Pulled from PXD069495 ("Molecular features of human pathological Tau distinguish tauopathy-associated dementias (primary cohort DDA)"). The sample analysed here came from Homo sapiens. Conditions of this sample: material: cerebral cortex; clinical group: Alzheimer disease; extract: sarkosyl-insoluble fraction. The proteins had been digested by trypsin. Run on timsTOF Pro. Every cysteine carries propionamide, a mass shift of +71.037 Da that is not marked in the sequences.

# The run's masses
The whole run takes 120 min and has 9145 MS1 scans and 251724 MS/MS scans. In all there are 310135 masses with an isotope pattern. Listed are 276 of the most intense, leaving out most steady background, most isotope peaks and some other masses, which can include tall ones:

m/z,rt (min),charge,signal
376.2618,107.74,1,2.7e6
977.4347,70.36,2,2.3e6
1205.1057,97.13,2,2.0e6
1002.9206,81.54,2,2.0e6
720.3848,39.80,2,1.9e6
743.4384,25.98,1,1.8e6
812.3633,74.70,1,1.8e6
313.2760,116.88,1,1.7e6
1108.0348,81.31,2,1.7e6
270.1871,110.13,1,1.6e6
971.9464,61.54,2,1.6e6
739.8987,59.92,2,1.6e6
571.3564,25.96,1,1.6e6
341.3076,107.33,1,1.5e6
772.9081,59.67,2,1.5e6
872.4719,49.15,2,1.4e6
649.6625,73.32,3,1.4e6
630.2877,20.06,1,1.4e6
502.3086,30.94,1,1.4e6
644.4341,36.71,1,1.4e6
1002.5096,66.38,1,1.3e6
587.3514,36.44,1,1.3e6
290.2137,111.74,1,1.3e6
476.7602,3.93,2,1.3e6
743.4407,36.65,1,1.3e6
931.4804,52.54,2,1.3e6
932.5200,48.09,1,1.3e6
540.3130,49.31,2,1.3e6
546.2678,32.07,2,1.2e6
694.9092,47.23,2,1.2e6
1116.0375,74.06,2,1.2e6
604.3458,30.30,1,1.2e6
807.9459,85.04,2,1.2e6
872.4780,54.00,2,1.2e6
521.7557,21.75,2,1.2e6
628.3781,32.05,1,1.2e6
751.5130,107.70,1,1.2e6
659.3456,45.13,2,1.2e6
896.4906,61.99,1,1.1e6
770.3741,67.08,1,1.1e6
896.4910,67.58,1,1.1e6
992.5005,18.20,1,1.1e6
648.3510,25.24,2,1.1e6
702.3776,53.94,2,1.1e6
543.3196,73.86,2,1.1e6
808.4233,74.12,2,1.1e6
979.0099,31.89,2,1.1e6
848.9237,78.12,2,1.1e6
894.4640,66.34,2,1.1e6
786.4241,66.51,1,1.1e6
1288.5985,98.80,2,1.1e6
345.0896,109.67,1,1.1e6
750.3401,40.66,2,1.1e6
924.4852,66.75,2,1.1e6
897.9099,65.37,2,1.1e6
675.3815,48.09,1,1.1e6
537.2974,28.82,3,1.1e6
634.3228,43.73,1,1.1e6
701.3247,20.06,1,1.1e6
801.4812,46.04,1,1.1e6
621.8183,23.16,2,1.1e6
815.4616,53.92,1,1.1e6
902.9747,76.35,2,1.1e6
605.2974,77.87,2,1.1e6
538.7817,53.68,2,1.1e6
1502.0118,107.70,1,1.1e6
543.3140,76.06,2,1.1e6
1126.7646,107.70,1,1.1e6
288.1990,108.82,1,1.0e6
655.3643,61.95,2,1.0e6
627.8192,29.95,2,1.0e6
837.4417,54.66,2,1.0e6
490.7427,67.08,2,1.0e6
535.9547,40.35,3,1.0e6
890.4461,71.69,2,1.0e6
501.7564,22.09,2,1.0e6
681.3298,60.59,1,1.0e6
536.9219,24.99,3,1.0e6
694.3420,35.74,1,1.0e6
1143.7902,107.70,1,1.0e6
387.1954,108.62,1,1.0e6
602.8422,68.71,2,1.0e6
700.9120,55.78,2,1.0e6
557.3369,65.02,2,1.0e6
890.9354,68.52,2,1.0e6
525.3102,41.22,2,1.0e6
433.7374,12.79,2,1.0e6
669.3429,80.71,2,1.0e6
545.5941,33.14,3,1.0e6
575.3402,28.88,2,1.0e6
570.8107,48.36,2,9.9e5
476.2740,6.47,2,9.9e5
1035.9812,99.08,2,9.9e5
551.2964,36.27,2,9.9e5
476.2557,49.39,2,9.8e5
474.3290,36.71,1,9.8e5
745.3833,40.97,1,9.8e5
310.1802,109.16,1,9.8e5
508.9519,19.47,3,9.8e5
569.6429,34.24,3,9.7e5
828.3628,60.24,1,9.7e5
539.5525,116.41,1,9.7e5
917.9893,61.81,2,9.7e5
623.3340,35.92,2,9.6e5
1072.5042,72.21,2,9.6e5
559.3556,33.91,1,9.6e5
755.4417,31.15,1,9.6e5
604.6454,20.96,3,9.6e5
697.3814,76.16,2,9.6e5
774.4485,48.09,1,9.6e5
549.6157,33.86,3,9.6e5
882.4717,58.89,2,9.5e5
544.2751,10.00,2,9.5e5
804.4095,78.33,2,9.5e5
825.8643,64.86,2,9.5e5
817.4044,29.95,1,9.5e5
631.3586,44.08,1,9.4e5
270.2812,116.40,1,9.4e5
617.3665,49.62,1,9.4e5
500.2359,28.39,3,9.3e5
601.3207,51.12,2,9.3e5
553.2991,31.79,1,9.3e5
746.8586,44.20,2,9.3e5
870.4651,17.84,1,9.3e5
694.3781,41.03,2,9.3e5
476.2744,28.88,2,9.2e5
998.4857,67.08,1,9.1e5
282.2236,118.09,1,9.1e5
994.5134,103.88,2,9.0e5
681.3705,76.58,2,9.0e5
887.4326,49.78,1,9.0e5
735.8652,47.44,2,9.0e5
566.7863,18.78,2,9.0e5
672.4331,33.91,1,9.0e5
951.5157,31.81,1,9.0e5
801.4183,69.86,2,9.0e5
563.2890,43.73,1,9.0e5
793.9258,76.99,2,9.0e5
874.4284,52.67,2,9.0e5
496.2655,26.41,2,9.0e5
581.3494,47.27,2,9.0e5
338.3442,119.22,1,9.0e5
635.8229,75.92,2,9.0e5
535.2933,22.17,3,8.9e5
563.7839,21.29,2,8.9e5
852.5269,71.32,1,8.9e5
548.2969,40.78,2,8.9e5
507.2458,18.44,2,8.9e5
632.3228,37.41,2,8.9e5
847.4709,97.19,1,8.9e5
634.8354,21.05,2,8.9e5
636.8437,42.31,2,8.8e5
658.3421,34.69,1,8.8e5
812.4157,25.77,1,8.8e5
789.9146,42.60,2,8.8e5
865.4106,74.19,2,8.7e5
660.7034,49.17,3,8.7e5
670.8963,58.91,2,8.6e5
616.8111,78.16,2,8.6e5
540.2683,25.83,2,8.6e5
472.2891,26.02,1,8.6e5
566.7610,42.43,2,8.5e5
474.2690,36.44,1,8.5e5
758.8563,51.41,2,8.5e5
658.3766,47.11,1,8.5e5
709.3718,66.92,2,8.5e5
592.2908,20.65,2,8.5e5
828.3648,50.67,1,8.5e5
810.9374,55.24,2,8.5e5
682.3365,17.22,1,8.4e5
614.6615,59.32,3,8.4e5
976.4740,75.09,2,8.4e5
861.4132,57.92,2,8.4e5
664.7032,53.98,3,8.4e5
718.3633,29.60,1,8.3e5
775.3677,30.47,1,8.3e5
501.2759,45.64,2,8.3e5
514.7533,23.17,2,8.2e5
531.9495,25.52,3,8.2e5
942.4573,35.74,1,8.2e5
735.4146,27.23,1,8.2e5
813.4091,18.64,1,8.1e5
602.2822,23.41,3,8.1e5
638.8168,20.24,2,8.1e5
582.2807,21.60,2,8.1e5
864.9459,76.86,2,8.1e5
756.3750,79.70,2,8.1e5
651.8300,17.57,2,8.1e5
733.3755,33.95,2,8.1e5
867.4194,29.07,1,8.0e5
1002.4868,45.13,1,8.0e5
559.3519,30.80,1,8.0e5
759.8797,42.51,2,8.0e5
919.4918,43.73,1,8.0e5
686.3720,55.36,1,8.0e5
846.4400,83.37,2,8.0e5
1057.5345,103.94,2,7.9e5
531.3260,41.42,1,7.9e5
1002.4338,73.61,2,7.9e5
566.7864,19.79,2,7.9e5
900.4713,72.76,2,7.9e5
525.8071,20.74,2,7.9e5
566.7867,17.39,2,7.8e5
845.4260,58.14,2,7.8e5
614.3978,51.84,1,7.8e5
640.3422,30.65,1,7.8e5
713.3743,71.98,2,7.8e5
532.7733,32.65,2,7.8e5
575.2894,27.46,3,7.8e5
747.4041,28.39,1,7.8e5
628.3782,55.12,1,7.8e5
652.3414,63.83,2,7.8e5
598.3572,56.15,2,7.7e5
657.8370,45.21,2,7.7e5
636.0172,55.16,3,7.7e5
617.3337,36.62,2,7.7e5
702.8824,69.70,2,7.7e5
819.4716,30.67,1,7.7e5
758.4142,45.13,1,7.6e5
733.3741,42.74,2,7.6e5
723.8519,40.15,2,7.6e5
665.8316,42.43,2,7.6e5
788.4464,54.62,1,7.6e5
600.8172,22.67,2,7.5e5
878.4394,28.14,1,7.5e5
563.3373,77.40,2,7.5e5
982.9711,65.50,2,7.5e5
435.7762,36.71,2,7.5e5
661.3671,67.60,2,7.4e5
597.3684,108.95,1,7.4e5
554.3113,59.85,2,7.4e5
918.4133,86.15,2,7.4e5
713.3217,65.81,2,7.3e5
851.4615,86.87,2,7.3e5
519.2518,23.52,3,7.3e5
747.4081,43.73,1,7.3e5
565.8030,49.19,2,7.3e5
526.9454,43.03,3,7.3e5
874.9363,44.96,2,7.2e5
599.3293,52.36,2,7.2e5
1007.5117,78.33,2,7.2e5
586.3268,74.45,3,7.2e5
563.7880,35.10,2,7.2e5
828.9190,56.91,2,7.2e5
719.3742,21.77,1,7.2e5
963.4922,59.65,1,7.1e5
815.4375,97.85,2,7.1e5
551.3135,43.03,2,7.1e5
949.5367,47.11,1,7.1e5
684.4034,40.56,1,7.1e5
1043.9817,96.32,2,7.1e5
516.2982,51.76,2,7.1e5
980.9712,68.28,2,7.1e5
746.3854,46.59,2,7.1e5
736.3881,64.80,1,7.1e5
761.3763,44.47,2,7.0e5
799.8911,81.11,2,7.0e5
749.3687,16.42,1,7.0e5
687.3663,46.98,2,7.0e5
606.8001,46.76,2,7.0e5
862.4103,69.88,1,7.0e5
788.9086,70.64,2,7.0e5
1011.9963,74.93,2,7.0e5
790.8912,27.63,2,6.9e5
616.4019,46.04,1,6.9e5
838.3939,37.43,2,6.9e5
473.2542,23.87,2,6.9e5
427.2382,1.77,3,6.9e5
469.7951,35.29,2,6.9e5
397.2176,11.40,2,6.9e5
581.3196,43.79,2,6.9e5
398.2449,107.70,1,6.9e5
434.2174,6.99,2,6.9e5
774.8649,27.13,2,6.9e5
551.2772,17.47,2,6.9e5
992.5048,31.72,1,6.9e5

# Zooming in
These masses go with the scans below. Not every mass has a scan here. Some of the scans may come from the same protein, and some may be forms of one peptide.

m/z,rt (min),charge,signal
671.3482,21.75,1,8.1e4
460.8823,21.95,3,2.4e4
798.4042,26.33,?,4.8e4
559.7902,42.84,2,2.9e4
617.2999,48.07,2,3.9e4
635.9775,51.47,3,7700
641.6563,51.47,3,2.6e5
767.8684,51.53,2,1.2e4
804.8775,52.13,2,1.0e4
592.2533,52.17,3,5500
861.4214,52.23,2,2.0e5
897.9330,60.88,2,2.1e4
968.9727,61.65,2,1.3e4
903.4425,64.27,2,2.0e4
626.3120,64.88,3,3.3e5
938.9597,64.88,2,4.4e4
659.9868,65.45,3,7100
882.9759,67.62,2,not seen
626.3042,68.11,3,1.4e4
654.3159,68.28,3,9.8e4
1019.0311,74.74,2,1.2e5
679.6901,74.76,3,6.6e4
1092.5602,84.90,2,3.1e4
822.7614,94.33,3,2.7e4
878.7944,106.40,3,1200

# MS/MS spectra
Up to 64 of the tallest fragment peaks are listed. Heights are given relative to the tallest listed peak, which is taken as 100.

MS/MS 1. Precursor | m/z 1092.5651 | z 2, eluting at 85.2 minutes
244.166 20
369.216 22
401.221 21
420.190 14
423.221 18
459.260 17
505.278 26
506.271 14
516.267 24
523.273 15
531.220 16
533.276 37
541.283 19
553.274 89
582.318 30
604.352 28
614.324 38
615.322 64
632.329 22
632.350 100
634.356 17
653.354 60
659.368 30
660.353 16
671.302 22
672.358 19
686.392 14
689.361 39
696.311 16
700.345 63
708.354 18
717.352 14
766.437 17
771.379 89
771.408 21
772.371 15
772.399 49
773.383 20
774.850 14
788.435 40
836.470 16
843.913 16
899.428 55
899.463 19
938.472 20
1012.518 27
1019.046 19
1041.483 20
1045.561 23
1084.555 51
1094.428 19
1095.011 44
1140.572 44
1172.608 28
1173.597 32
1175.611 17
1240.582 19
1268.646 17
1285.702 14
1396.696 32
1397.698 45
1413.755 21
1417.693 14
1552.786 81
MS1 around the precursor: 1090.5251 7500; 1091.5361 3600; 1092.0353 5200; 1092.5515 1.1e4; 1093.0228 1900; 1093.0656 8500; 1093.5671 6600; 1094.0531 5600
Best hit: FANSLVGVQQQLQAFNTYR
Estimated confidence: secure, 99%
Peaks accounted for: b4 420.19, a5 505.28, b5 533.28, y4 553.27, b6-H2O 614.32, b6-NH3 615.32, b6 632.35, b7 689.36, y5 700.35, y6 771.38, b8-NH3 771.41, b8 788.44, y7 899.43, b9-NH3 899.46, y8 1012.52, y18^2 1019.05, y9 1140.57, b11 1172.61, y10 1268.65, b12 1285.70, y11 1396.70, y11+i 1397.70, b13 1413.76, y13 1552.79

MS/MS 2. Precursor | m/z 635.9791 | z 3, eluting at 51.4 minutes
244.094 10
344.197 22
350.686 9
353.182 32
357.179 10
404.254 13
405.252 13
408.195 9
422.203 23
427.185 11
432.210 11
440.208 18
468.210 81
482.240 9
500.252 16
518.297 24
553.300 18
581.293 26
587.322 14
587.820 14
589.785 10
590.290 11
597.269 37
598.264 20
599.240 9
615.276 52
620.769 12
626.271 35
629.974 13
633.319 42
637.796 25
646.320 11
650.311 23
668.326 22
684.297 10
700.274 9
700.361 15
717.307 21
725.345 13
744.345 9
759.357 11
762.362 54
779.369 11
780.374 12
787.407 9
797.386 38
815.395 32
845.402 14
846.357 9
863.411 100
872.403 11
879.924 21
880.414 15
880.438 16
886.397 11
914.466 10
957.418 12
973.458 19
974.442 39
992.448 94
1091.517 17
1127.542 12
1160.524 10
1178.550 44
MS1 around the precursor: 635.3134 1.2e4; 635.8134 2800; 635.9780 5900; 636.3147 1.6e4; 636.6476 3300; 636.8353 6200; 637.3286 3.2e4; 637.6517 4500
Best hit: FQIQ(-nh3)DISVETEDNKEK
Estimated confidence: uncertain, 60%
Other possibilities: FQ(-nh3)IQDISVETEDNKEK, outside chance, 10%
Localization is not certain.
Peaks accounted for (best match): internal QIQ(-nh3) 353.18, y3 404.25, internal Q(-nh3)DIS 427.19, y7^2 432.21, internal QIQ(-nh3)D 468.21, b4-H2O 482.24, b4 500.25, y4 518.30, y10^2 589.79, y10^2+i 590.29, b5-H2O 597.27, b5 615.28, prec-H2O^3 629.97, y5 633.32, y11^2 646.32, y6-H2O 744.35, y13^2 759.36, y6 762.36, b7-H2O 797.39, b7 815.40, y7-H2O 845.40, y7 863.41, y15^2 879.92, b15^2 880.41, b8 914.47, y8-H2O 974.44, y8 992.45, y9 1091.52, b10-NH3 1127.54, y10-H2O 1160.52, y10 1178.55

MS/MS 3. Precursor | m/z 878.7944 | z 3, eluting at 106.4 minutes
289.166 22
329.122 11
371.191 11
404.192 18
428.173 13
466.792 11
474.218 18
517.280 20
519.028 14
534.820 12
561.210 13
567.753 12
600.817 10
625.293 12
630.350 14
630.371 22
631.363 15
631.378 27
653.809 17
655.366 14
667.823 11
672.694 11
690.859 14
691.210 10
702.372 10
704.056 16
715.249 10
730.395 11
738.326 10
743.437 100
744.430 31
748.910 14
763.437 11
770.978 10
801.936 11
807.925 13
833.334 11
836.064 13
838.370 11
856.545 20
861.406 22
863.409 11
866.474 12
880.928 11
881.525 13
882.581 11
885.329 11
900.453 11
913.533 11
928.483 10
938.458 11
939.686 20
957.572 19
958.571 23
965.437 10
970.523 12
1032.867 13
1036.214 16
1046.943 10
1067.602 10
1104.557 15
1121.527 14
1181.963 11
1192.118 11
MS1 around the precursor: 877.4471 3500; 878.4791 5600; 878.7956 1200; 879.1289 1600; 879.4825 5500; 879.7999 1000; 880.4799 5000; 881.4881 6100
Best hit: YESLASDLLEWIEQTIIILN(deam)NR
Estimated confidence: favoured, 65%
Other possibilities: YESLASDLLEWIEQTIIILNN(deam)R, outside chance, 20%
Localization is not certain.
Peaks accounted for (best match): y2 289.17, internal IEQ 371.19, y3 404.19, y4 517.28, y5 630.35, y11-H2O^2 655.37, y6 743.44, y12-NH3^2 748.91, b8-H2O 861.41, y8 957.57, y9-H2O 1067.60, b10 1121.53

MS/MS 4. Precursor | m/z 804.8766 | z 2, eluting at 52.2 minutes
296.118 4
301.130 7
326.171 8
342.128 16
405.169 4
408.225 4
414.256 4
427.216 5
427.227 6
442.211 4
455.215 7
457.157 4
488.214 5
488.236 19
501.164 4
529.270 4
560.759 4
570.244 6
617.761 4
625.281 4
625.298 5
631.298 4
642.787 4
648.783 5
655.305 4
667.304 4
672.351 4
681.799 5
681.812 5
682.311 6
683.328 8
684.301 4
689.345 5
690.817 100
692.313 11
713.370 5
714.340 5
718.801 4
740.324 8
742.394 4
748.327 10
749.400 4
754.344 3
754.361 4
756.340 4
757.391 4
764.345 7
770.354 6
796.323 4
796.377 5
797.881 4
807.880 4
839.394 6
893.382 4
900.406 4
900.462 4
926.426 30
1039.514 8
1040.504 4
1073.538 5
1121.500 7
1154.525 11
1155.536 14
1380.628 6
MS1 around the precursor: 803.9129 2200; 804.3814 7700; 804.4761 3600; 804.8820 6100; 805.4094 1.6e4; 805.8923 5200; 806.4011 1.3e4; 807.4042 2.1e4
Best hit: LDPEDISVDHPDEK
Estimated confidence: secure, 99%
Peaks accounted for: b3 326.17, internal DPE 342.13, b4 455.22, internal DPED 457.16, y4 488.24, b5 570.24, y5 625.30, b12^2 667.30, y12-H2O^2 681.81, y12-NH3^2 682.31, b6 683.33, y12^2 690.82, y6 740.32, y13^2 748.33, b7 770.35, y7 839.39, y8 926.43, y9 1039.51, b10 1121.50, y10 1154.53, y10+i 1155.54, y12 1380.63

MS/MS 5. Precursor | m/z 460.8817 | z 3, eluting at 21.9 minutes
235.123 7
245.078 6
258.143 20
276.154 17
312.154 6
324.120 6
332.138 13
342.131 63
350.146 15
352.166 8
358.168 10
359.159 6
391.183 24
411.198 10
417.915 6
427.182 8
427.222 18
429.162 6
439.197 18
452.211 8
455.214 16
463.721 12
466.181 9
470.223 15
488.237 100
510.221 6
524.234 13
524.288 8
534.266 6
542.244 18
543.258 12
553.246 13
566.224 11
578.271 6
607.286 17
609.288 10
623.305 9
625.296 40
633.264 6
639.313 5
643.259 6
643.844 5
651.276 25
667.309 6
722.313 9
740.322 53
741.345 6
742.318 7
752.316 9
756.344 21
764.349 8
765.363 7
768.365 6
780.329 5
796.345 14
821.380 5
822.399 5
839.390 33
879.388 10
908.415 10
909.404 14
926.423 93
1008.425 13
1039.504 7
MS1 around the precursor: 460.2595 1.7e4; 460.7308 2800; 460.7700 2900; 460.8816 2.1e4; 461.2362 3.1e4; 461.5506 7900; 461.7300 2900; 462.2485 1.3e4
Relative to scan 4, the neutral mass is about 228.12 Da lighter. Recurring here: scan 4's y4, y5, y6, y7, y8 and y9. Moved by the same mass, divided by the ion's charge: that scan's b5 to 342.13 (b3 here), b6 to 455.21 (b4 here), b7 to 542.24 (b5 here), b12^2 to 553.25 (b10^2 here).
Best hit: PEDISVDHPDEK
Estimated confidence: secure, 99%
Peaks accounted for: internal ED 245.08, y2-H2O 258.14, y2 276.15, b3-H2O 324.12, b3 342.13, internal DHP 350.15, y3 391.18, y7-H2O^2 411.20, a4 427.22, internal SVDH 439.20, b4 455.21, y8^2 463.72, y4-H2O 470.22, y4 488.24, b5-H2O 524.23, b5 542.24, b10^2 553.25, y5-H2O 607.29, b6-H2O 623.31, y5 625.30, y6-H2O 722.31, y6 740.32, b7 756.34, y7-H2O 821.38, y7 839.39, y8-H2O 908.42, y8-NH3 909.40, y8 926.42, y9 1039.50

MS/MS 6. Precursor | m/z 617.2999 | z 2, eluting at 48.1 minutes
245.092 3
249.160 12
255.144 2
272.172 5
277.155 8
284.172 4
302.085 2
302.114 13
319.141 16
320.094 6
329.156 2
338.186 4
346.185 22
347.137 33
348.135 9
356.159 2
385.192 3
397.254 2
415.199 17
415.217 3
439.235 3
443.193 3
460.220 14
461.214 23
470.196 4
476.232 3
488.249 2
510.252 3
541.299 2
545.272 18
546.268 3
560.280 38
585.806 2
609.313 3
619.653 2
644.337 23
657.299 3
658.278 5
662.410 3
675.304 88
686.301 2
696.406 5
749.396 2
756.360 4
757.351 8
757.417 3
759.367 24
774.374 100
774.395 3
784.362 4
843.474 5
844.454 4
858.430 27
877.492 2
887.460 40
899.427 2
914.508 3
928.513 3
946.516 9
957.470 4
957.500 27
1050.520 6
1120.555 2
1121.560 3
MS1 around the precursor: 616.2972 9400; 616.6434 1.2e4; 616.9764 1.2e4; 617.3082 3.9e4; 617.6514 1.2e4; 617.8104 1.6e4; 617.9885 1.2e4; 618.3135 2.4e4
Best hit: DGM(ox)AFN(deam)ALIHK
Estimated confidence: uncertain, 45%
Peaks accounted for: y2 284.17, b3-H2O 302.09, b3 320.09, y3 397.25, y6 696.41, y7 843.47, y8 914.51

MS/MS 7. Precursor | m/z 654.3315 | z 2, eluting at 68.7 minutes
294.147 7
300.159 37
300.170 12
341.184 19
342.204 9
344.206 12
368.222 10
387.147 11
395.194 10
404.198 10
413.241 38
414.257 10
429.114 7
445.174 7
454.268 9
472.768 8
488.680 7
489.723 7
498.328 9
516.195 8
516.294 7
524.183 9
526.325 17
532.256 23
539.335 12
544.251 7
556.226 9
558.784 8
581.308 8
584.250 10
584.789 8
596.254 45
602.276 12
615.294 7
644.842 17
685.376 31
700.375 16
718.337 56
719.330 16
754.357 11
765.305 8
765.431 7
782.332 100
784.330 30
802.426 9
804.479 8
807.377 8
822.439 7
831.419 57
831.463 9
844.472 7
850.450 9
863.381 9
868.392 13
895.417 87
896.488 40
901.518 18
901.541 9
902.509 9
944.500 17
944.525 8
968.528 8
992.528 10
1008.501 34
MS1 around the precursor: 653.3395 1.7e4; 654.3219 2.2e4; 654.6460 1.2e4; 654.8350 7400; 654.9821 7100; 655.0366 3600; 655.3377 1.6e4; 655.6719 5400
Best hit: DALLLWCQM(ox)K
Estimated confidence: secure, 99%
Peaks accounted for: y2 294.15, b3 300.16, y3-H2O 404.20, b4 413.24, a5 498.33, b5 526.33, y4-CH4SO 532.26, y4 596.25, internal LWCQ 602.28, y5-CH4SO 718.34, y5-NH3 765.31, y5 782.33, y6-CH4SO 831.42, y6 895.42, y7-CH4SO 944.50, y7 1008.50

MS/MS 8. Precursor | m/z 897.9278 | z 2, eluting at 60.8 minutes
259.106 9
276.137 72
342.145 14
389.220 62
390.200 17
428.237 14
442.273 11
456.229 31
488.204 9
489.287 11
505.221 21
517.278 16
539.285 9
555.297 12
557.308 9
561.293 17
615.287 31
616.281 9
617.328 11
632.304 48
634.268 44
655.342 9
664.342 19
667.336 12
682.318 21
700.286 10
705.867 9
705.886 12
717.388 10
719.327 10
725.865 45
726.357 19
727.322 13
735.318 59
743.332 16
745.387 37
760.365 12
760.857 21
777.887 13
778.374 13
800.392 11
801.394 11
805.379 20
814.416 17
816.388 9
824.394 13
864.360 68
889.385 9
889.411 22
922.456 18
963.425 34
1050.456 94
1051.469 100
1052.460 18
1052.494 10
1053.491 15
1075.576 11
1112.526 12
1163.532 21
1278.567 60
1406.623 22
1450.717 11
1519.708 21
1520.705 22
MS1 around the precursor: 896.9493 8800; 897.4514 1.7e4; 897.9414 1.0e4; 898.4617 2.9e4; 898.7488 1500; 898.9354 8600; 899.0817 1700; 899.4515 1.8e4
Best hit: FQIQDISVETEDNKE
Estimated confidence: secure, 99%
Peaks accounted for: b2-NH3 259.11, b2 276.14, b3 389.22, y3 390.20, y4-NH3 488.20, y4 505.22, b4 517.28, b5-NH3 615.29, b5 632.30, y5 634.27, y6 735.32, b6 745.39, y13^2 760.37, b7-H2O 814.42, b14^2 824.39, y7 864.36, prec-NH3^2 889.41, y8 963.43, y9 1050.46, y10 1163.53, y11 1278.57, y12 1406.62, b13 1519.71, b13+i 1520.71

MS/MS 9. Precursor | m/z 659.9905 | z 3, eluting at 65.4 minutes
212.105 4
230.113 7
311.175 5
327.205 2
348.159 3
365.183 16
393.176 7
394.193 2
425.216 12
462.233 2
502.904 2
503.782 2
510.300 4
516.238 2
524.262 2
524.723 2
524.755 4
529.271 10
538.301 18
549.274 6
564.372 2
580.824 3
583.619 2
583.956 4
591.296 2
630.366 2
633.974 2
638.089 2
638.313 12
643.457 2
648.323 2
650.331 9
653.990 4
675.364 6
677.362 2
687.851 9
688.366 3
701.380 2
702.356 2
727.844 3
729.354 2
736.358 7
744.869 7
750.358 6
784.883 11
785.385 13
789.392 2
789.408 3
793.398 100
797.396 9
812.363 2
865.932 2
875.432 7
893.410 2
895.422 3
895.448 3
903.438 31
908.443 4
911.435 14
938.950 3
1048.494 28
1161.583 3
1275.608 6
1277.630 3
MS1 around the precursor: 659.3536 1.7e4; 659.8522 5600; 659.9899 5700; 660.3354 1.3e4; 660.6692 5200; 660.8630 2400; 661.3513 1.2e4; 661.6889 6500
Best hit: TAGYPNVNIHNFTTSWR
Estimated confidence: secure, 99%
Peaks accounted for: b3-H2O 212.11, b3 230.11, a4 365.18, b4 393.18, internal PNVN 425.22, y8-NH3^2 516.24, y8^2 524.76, internal PNVNI 538.30, y4 549.27, y14^3 583.62, y14^3+i 583.96, b11^2 591.30, y10^2 638.31, y5 650.33, prec-H2O^3 653.99, y11^2 687.85, y12-NH3^2 736.36, y12^2 744.87, y13-NH3^2 784.88, y13-NH3^2+i 785.39, y13^2 793.40, y6 797.40, y14-H2O^2 865.93, y7-H2O 893.41, y15^2 903.44, y7 911.44, y16^2 938.95, y8 1048.49, y9 1161.58, y10 1275.61

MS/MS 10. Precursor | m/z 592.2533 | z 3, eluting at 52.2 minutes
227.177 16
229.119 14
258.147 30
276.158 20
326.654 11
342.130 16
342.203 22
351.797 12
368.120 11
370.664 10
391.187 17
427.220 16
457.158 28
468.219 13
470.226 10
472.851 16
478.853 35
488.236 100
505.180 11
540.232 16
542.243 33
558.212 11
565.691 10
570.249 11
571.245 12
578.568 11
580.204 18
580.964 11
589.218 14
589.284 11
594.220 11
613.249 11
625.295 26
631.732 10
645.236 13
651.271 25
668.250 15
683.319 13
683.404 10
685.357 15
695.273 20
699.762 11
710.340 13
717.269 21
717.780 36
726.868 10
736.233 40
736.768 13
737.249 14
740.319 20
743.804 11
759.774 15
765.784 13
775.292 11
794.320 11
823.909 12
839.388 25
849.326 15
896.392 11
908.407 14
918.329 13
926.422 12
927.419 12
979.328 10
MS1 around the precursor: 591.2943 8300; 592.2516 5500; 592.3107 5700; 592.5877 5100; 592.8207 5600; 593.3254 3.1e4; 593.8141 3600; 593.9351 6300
Against scan 4, the neutral mass is about 166.00 Da heavier. The peaks in common include that scan's y4, y5, y6, y7 and y8. Moved by the same mass: scan 4's b5 to 736.23 (b6 here), b6 to 849.33 (b7 here).
Best hit: LLDPEDISVDHPDEK and an iron(III) ion in place of three protons (+52.911 Da), position not fixed by the fragments
Estimated confidence: probable, 90%
Peaks accounted for: b2 227.18, y2-H2O 258.15, y2 276.16, internal PDE 342.13, b3 342.20, y6^2 370.66, y3 391.19, y4-H2O 470.23, y4 488.24, y5 625.30, y12^2 717.27, b6 736.23, y6 740.32, y13-H2O^2 765.78, y7 839.39, b7 849.33, y8-H2O 908.41, b8-H2O 918.33, y8 926.42, y8+i 927.42

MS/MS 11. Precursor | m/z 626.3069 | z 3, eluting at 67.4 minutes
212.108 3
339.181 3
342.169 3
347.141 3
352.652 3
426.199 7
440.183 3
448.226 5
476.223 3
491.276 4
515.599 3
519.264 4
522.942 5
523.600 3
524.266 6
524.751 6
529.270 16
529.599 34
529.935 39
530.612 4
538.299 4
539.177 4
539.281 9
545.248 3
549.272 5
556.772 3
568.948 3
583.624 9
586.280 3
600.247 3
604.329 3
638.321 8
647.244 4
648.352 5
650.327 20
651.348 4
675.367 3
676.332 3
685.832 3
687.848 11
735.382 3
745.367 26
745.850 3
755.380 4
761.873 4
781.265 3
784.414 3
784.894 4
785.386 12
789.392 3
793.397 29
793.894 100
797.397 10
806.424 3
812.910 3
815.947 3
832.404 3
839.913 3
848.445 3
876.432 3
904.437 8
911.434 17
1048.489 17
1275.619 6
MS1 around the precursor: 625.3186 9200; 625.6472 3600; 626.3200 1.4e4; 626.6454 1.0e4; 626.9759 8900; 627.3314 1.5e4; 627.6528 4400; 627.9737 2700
Against scan 9, the neutral mass is about 101.05 Da lighter. The peaks in common include that scan's y7, y8, y8^2, y10, y10^2, y11^2, y13^2 and y14^3.
Best hit: AGYPNVNIHNFTTSWR
Estimated confidence: secure, 99%
Peaks accounted for: y3 448.23, y8^2 524.75, y13^3 529.27, internal PNVNI 538.30, y4 549.27, y14^3 583.62, y10^2 638.32, y5 650.33, y11^2 687.85, y13-NH3^2 784.89, y13^2 793.40, y6 797.40, y7 911.43, y8 1048.49, y10 1275.62

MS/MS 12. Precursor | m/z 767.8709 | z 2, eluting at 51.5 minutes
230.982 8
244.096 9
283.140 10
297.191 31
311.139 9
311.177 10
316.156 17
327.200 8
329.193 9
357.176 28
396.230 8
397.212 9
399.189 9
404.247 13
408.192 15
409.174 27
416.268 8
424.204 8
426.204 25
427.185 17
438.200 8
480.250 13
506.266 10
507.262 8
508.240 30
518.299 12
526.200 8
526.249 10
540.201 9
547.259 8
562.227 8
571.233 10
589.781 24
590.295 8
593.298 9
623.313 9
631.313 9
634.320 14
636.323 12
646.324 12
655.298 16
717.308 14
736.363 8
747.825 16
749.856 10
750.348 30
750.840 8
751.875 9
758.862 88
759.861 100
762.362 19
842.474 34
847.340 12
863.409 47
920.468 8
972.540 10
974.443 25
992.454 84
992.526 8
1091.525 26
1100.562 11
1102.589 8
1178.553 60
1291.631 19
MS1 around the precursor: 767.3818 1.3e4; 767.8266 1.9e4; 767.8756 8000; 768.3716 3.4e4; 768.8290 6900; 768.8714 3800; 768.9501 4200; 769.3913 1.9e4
Best hit: QDISVETEDNKEK
Estimated confidence: secure, 99%
Peaks accounted for: b2 244.10, b3 357.18, y3 404.25, b4-H2O 426.20, b4-NH3 427.19, y4 518.30, b5-NH3 526.25, y10^2 589.78, y11^2 646.32, b6-NH3 655.30, prec-H2O^2 758.86, y6 762.36, y7 863.41, y8-H2O 974.44, y8 992.45, y9 1091.53, y10 1178.55, y11 1291.63

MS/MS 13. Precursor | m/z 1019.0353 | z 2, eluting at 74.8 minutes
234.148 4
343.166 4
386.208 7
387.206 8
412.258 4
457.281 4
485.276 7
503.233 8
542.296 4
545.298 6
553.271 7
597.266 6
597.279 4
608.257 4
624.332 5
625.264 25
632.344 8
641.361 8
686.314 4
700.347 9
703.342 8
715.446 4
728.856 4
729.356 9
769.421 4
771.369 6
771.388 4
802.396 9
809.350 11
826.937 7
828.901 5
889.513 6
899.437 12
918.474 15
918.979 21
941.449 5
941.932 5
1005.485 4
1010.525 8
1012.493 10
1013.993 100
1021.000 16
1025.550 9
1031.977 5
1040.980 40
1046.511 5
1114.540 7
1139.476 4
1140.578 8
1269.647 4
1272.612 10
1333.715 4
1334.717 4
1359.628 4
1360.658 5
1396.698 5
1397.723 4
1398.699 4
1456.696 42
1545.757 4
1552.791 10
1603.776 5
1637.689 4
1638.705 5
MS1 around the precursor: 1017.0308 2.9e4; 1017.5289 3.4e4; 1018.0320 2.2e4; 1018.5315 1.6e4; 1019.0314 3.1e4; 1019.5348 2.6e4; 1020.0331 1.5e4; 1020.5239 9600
Relative to scan 1, this peptide measures about 147.06 Da lighter. Recurring here: scan 1's y4, y5, y6, y7, y9, y11 and y13. Moved by the same mass: scan 1's b5 to 386.21 (b4 here), b7 to 542.30 (b6 here), b8 to 641.36 (b7 here), b11 to 1025.55 (b10 here).
Best hit: ANSLVGVQQQLQAFNTYR
Estimated confidence: secure, 99%
Peaks accounted for: b4 386.21, a5 457.28, b5 485.28, b6 542.30, y4 553.27, b7-NH3 624.33, b7 641.36, y5 700.35, b8 769.42, y6 771.39, y7 899.44, prec-NH3^2 1010.53, b10 1025.55, y9 1140.58, y11 1396.70, y13 1552.79

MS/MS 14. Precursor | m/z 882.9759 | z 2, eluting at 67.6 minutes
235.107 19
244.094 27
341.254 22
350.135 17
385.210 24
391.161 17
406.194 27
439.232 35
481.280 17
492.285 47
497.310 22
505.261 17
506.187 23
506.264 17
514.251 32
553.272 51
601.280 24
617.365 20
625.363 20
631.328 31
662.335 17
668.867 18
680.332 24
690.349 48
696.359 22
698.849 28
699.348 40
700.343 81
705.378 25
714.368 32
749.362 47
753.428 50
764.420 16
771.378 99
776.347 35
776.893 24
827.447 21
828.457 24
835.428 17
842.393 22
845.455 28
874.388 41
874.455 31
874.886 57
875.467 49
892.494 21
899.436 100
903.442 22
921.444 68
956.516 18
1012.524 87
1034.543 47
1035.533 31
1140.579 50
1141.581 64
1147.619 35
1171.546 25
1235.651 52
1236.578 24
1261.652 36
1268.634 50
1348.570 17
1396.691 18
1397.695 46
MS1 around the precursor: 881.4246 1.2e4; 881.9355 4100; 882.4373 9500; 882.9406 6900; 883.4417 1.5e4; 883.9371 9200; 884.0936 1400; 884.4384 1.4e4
Compared with scan 13, this peptide measures about 272.12 Da lighter. Shared peaks include scan 13's y4, y5, y6, y7, y9 and y11. Shifted by that mass: that scan's b8 to 497.31 (b5 here), b10 to 753.43 (b7 here).
Best hit: LVGVQQQLQAFNTYR
Estimated confidence: secure, 99%
Peaks accounted for: y3 439.23, b5 497.31, y4 553.27, b6 625.36, y11-NH3^2 690.35, y11^2 698.85, y11^2+i 699.35, y5 700.34, b7 753.43, y6 771.38, y13^2 776.89, prec-NH3^2 874.46, y7 899.44, y8 1012.52, y9 1140.58, y9+i 1141.58, y10 1268.63, y11 1396.69

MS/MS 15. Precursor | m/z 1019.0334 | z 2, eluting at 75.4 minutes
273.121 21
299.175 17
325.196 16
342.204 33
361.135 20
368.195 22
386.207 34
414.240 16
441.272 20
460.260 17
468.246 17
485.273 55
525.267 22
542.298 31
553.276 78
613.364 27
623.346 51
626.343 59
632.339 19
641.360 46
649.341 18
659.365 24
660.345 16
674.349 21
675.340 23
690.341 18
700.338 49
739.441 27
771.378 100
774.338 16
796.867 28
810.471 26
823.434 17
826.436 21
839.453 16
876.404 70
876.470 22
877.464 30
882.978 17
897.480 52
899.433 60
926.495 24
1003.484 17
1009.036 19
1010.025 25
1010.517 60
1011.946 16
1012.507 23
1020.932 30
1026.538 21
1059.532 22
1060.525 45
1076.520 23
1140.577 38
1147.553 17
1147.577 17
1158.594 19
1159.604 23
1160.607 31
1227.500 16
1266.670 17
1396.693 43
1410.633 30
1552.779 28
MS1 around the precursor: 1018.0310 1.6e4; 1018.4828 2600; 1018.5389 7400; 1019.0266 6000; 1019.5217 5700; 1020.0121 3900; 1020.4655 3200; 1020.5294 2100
Same precursor as scan 13. Shared peaks include scan 13's b7, y4, y5, y6, y7, y9, y11 and y13.
Best hit: ANSLVGVQQQLQAFNTYR
Estimated confidence: secure, 99%
Peaks accounted for: b3 273.12, b4-H2O 368.20, b4 386.21, b5-NH3 468.25, b5 485.27, b6-NH3 525.27, b6 542.30, y4 553.28, a7 613.36, b7-H2O 623.35, b7 641.36, y11-NH3^2 690.34, y5 700.34, y6 771.38, y14^2 826.44, y15^2 882.98, b9 897.48, y7 899.43, y16^2 926.50, prec-H2O^2 1010.03, prec-NH3^2 1010.52, y8 1012.51, y9 1140.58, b12 1266.67, y11 1396.69, y13 1552.78

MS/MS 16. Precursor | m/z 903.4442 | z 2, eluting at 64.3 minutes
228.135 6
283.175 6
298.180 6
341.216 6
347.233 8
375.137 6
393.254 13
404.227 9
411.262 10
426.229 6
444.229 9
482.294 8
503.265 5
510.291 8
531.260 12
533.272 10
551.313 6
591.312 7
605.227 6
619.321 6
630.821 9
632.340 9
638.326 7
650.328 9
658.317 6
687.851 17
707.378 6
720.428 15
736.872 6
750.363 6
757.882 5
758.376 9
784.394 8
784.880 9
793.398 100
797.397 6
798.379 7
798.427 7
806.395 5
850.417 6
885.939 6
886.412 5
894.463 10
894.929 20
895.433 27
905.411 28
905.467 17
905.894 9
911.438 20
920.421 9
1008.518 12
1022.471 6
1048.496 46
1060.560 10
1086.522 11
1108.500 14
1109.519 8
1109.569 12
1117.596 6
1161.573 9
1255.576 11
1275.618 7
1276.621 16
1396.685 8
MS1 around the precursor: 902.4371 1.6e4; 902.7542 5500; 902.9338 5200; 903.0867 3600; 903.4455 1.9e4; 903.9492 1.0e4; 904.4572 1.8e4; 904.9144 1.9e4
Against scan 11, this peptide measures about 71.03 Da lighter. Recurring here: scan 11's y5, y6, y7, y8, y10, y10^2, y11^2 and y13^2.
Best hit: GYPNVNIHNFTTSWR
Estimated confidence: secure, 99%
Peaks accounted for: internal NI 228.14, a5 503.27, b5 531.26, y10^2 638.33, y5 650.33, y11^2 687.85, b7 758.38, y13-H2O^2 784.39, y13-NH3^2 784.88, y13^2 793.40, y6 797.40, prec-NH3^2 894.93, b8 895.43, y7 911.44, y8 1048.50, y9 1161.57, y10 1275.62

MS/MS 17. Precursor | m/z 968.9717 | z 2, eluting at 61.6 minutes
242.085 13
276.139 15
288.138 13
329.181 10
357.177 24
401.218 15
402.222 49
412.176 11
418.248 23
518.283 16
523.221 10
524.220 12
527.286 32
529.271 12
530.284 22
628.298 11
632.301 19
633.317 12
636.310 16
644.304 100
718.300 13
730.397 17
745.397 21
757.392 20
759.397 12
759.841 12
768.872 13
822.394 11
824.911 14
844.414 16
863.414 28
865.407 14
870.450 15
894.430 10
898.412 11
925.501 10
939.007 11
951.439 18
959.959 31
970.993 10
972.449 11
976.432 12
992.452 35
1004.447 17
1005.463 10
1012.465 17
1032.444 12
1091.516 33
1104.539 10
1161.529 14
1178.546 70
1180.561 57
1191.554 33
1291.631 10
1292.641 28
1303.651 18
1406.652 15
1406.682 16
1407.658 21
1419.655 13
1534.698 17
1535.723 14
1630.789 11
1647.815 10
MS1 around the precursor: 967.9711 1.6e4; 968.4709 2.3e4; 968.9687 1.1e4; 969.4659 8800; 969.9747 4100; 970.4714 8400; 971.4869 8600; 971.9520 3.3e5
Best hit: unknown

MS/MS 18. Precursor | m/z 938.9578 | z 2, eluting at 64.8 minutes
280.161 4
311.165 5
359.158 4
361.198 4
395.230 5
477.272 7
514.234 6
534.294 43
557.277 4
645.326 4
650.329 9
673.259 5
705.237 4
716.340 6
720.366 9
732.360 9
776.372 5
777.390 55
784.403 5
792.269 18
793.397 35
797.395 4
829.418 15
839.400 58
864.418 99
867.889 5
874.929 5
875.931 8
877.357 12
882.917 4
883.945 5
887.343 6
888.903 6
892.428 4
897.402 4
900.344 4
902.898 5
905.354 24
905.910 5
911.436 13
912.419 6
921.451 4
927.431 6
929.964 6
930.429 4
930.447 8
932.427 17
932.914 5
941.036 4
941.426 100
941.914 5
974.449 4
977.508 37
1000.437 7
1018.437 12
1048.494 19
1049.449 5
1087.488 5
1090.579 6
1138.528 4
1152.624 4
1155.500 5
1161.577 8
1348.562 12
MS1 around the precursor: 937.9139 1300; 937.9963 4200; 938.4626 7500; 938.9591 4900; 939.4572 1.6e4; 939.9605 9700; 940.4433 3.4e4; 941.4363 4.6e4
Same neutral mass as scan 11, in a different charge state, but 3 min earlier. Shared peaks include scan 11's y5, y6, y7, y8 and y13^2.
Best hit: AGYPNVNIHNFTTSWR
Estimated confidence: secure, 99%
Peaks accounted for: y2 361.20, y5 650.33, b7 716.34, y13^2 793.40, y6 797.40, b8 829.42, y14^2 874.93, y7 911.44, prec-NH3^2 930.45, y8 1048.49, y9 1161.58

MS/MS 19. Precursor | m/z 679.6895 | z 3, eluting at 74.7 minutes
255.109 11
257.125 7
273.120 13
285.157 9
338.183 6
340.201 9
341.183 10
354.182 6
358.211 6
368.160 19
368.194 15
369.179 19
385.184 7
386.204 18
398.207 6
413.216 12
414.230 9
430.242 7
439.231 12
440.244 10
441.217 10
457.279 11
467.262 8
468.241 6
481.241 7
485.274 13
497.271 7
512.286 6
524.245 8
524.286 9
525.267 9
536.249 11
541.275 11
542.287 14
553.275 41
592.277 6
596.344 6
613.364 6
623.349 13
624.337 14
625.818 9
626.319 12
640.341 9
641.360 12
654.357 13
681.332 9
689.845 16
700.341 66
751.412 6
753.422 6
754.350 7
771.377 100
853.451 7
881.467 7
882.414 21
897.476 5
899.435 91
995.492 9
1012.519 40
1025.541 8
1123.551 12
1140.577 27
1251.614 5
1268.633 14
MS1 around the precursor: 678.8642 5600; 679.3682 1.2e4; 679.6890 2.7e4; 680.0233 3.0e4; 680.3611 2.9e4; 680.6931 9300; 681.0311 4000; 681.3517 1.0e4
The same neutral mass as scan 15, in a different charge state. Recurring here: that scan's b7, b9, y4, y5, y6, y7, y8 and y9.
Best hit: ANSLVGVQQQLQAFNTYR
Estimated confidence: secure, 99%
Peaks accounted for: b3-H2O 255.11, internal QQ 257.13, b3 273.12, internal GVQ 285.16, y2 338.18, a4 358.21, b4-H2O 368.19, b4-NH3 369.18, internal QQQ 385.18, b4 386.20, internal GVQQ 413.22, y3 439.23, y7-H2O^2 441.22, a5 457.28, b5-H2O 467.26, b5-NH3 468.24, b5 485.27, b6-H2O 524.29, b6-NH3 525.27, y4-NH3 536.25, b6 542.29, y4 553.28, a7 613.36, b7-H2O 623.35, b7-NH3 624.34, y10-H2O^2 625.82, y10-NH3^2 626.32, b7 641.36, y11-H2O^2 689.85, y5 700.34, b8-H2O 751.41, y6-NH3 754.35, y6 771.38, y7-NH3 882.41, b9 897.48, y7 899.44, y8-NH3 995.49, y8 1012.52, b10 1025.54, y9-NH3 1123.55, y9 1140.58, y10-NH3 1251.61, y10 1268.63

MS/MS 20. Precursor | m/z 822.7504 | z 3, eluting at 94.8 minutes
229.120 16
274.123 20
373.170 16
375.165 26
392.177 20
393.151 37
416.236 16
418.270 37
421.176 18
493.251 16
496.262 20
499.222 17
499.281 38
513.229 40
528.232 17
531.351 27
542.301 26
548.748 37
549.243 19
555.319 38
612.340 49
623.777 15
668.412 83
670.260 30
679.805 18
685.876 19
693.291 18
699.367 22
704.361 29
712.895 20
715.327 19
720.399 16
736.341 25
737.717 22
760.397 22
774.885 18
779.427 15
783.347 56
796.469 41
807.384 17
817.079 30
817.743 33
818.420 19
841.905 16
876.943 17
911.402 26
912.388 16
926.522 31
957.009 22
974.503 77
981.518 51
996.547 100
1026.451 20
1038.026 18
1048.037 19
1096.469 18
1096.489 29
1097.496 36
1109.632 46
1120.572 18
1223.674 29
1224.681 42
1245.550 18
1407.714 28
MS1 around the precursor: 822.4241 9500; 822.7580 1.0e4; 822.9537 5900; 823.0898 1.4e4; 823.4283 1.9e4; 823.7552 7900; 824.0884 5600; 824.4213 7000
Best hit: SN(-nh3)AHYNLQNAFNLAEQHLGLTK
Estimated confidence: favoured, 65%
Peaks accounted for: b7^2 392.18, b4 393.15, y4 418.27, b9^2 513.23, y5 531.35, b10^2 548.75, y10^2 555.32, y11^2 612.34, y6 668.41, b6 670.26, y12^2 685.88, y19^3 737.72, b7 783.35, y7 796.47, prec-NH3^3 817.08, b8 911.40, y9 996.55, b10 1096.49, b10+i 1097.50, y10 1109.63, y11 1223.67, y11+i 1224.68

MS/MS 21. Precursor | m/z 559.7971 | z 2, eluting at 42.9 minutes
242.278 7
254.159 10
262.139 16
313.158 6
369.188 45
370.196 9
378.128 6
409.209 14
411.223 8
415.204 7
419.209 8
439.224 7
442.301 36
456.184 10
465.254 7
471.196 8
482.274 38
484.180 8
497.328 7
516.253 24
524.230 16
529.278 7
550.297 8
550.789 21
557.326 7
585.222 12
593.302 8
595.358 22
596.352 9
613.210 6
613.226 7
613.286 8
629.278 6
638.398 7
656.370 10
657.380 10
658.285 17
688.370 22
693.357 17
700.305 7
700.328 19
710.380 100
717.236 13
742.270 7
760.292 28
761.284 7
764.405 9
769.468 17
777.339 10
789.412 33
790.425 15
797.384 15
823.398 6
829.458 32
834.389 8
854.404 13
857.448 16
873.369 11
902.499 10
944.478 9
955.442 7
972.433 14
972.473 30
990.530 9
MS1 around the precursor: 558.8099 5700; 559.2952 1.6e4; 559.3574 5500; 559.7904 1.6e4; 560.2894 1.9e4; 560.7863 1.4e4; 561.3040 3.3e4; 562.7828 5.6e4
Best hit: RPDLIDFDK
Estimated confidence: secure, 99%
Peaks accounted for: b2 254.16, y2 262.14, b3 369.19, internal DFD 378.13, y3 409.21, b4-NH3 465.25, b4 482.27, y4 524.23, prec-H2O^2 550.79, b5 595.36, b6-NH3 693.36, b6 710.38, a7 829.46, b7 857.45, y8-H2O 944.48, b8-NH3 955.44, b8 972.47

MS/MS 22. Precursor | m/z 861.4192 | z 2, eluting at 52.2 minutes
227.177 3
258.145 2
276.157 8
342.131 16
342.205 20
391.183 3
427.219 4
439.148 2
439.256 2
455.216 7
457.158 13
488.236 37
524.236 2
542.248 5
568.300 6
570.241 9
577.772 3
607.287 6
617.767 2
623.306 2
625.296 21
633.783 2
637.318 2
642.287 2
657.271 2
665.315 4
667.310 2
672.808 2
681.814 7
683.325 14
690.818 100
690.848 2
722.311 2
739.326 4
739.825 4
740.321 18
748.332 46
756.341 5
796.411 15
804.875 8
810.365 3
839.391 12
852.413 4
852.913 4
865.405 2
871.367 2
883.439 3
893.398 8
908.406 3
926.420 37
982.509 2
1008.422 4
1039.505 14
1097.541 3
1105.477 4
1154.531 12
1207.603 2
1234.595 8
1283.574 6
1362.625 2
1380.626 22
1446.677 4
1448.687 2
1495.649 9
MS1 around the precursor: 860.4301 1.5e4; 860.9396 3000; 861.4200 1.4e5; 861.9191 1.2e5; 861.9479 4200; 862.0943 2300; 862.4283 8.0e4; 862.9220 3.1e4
Compared with scan 10, this peptide measures about 52.91 Da lighter. Recurring here: scan 10's b3, y2, y3, y4, y5, y6, y7 and y8. Shifted by that mass, divided by the ion's charge: scan 10's b6 to 683.33, b7 to 796.41, y12^2 to 690.82.
Best hit: LLDPEDISVDHPDEK
Estimated confidence: secure, 99%
Peaks accounted for: b2 227.18, y2-H2O 258.15, y2 276.16, internal DPE 342.13, b3 342.21, y3 391.18, b4 439.26, internal LDPE 455.22, internal DPED 457.16, y4 488.24, internal PEDIS 542.25, b5 568.30, y10^2 577.77, y5-H2O 607.29, y5 625.30, y11-NH3^2 633.78, y11^2 642.29, b6-H2O 665.32, y12-H2O^2 681.81, b6 683.33, y12^2 690.82, y6-H2O 722.31, y13-H2O^2 739.33, y13-NH3^2 739.83, y6 740.32, y13^2 748.33, b7 796.41, y14^2 804.88, y7 839.39, prec-H2O^2 852.41, prec-H2O^2+i 852.91, b8 883.44, y8-H2O 908.41, y8 926.42, b9 982.51, y9 1039.51, b10 1097.54, y10 1154.53, b11 1234.60, y11 1283.57, y12-H2O 1362.63, y12 1380.63, b13 1446.68, y13 1495.65

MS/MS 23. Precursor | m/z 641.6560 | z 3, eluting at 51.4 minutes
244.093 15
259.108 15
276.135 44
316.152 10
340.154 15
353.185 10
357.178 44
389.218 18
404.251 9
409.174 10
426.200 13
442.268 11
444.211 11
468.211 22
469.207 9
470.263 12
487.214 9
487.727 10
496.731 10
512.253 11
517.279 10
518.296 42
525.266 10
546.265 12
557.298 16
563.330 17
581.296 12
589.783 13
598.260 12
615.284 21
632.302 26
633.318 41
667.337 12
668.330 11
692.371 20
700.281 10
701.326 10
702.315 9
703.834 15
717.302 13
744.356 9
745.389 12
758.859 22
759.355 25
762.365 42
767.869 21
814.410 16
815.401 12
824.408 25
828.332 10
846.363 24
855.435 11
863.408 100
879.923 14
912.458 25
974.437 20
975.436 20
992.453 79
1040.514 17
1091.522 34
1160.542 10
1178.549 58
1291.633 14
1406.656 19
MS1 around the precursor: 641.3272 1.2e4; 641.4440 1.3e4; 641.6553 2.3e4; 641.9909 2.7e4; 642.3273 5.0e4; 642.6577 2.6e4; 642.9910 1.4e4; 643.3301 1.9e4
Compared with scan 8, this peptide measures about 128.11 Da heavier. The peaks in common include scan 8's b2, b3, b4, b5, b6 and b14^2. Moved by the same mass: that scan's y3 to 518.30 (y4 here), y4 to 633.32 (y5 here), y5 to 762.37 (y6 here), y6 to 863.41 (y7 here), y7 to 992.45 (y8 here).
Best hit: FQIQDISVETEDNKEK
Estimated confidence: secure, 99%
Peaks accounted for: internal QD 244.09, b2-NH3 259.11, b2 276.14, internal DIS 316.15, internal IQD 357.18, b3 389.22, y3 404.25, internal QDIS 444.21, internal IQDI 470.26, internal EDNK 487.21, y8-H2O^2 487.73, y8^2 496.73, b4 517.28, y4 518.30, y9^2 546.27, y10^2 589.78, b5-NH3 615.28, b5 632.30, y5 633.32, y12^2 703.83, y6-H2O 744.36, b6 745.39, y13-H2O^2 758.86, y13-NH3^2 759.36, y6 762.37, y13^2 767.87, b7-H2O 814.41, b7-NH3 815.40, b14^2 824.41, y7 863.41, b15-H2O^2 879.92, y8-H2O 974.44, y8-NH3 975.44, y8 992.45, y9 1091.52, y10-H2O 1160.54, y10 1178.55, y11 1291.63, y12 1406.66
Likely co-fragmented peptide: LEQGYELQFR, 2+, precursor 641.83. Ions: y4 563.33, y5 692.37, y6 855.44, y7 912.46, y8 1040.51

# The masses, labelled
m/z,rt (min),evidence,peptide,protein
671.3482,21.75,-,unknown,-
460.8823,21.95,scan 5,PEDISVDHPDEK,SPTBN1
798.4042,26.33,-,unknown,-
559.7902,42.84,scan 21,RPDLIDFDK,SPTBN1 (or a close relative)
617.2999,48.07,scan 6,DGM(ox)AFN(deam)ALIHK (only a guess),"SPTBN1, if the peptide is right"
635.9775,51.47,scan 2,FQIQ(-nh3)DISVETEDNKEK (uncertain),"SPTBN1 (or a close relative), if the peptide is right"
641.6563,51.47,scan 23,FQIQDISVETEDNKEK,SPTBN1 (or a close relative)
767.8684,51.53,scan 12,QDISVETEDNKEK,SPTBN1 (or a close relative)
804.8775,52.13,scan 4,LDPEDISVDHPDEK,SPTBN1
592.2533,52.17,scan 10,"LLDPEDISVDHPDEK, carrying an iron(III) ion in place of three protons (+52.911 Da) at an undetermined site",SPTBN1
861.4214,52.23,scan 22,LLDPEDISVDHPDEK,SPTBN1
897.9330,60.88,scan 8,FQIQDISVETEDNKE,SPTBN1 (or a close relative)
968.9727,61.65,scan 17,unknown,-
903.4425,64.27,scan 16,GYPNVNIHNFTTSWR,SPTBN1
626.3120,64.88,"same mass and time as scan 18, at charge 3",AGYPNVNIHNFTTSWR,SPTBN1
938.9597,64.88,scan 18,AGYPNVNIHNFTTSWR,SPTBN1
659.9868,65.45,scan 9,TAGYPNVNIHNFTTSWR,SPTBN1
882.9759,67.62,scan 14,LVGVQQQLQAFNTYR,SPTBN1
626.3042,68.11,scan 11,AGYPNVNIHNFTTSWR,SPTBN1
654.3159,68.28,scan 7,DALLLWCQM(ox)K,SPTBN1 (or a close relative)
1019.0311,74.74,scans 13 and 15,ANSLVGVQQQLQAFNTYR,SPTBN1
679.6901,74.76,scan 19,ANSLVGVQQQLQAFNTYR,SPTBN1
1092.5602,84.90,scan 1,FANSLVGVQQQLQAFNTYR,SPTBN1
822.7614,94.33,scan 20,SN(-nh3)AHYNLQNAFNLAEQHLGLTK (uncertain),"SPTBN1, if the peptide is right"
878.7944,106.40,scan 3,YESLASDLLEWIEQTIIILN(deam)NR (site uncertain),SPTBN1

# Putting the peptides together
- Scans 1, 3, 4, 5, 7, 8, 9, 10, 11, 12, 13, 14, 15, 16, 18, 19, 21, 22 and 23: 15 peptides of Spectrin beta chain, non-erythrocytic 1 (SPTBN1, Q01082). These scans cover residues 157-172, 177-203, 216-224, 250-264, 307-328 and 330-348 of its 2364 residues. 5 of the peptides could also come from a close relative. Scans 2, 6 and 20 may belong here too.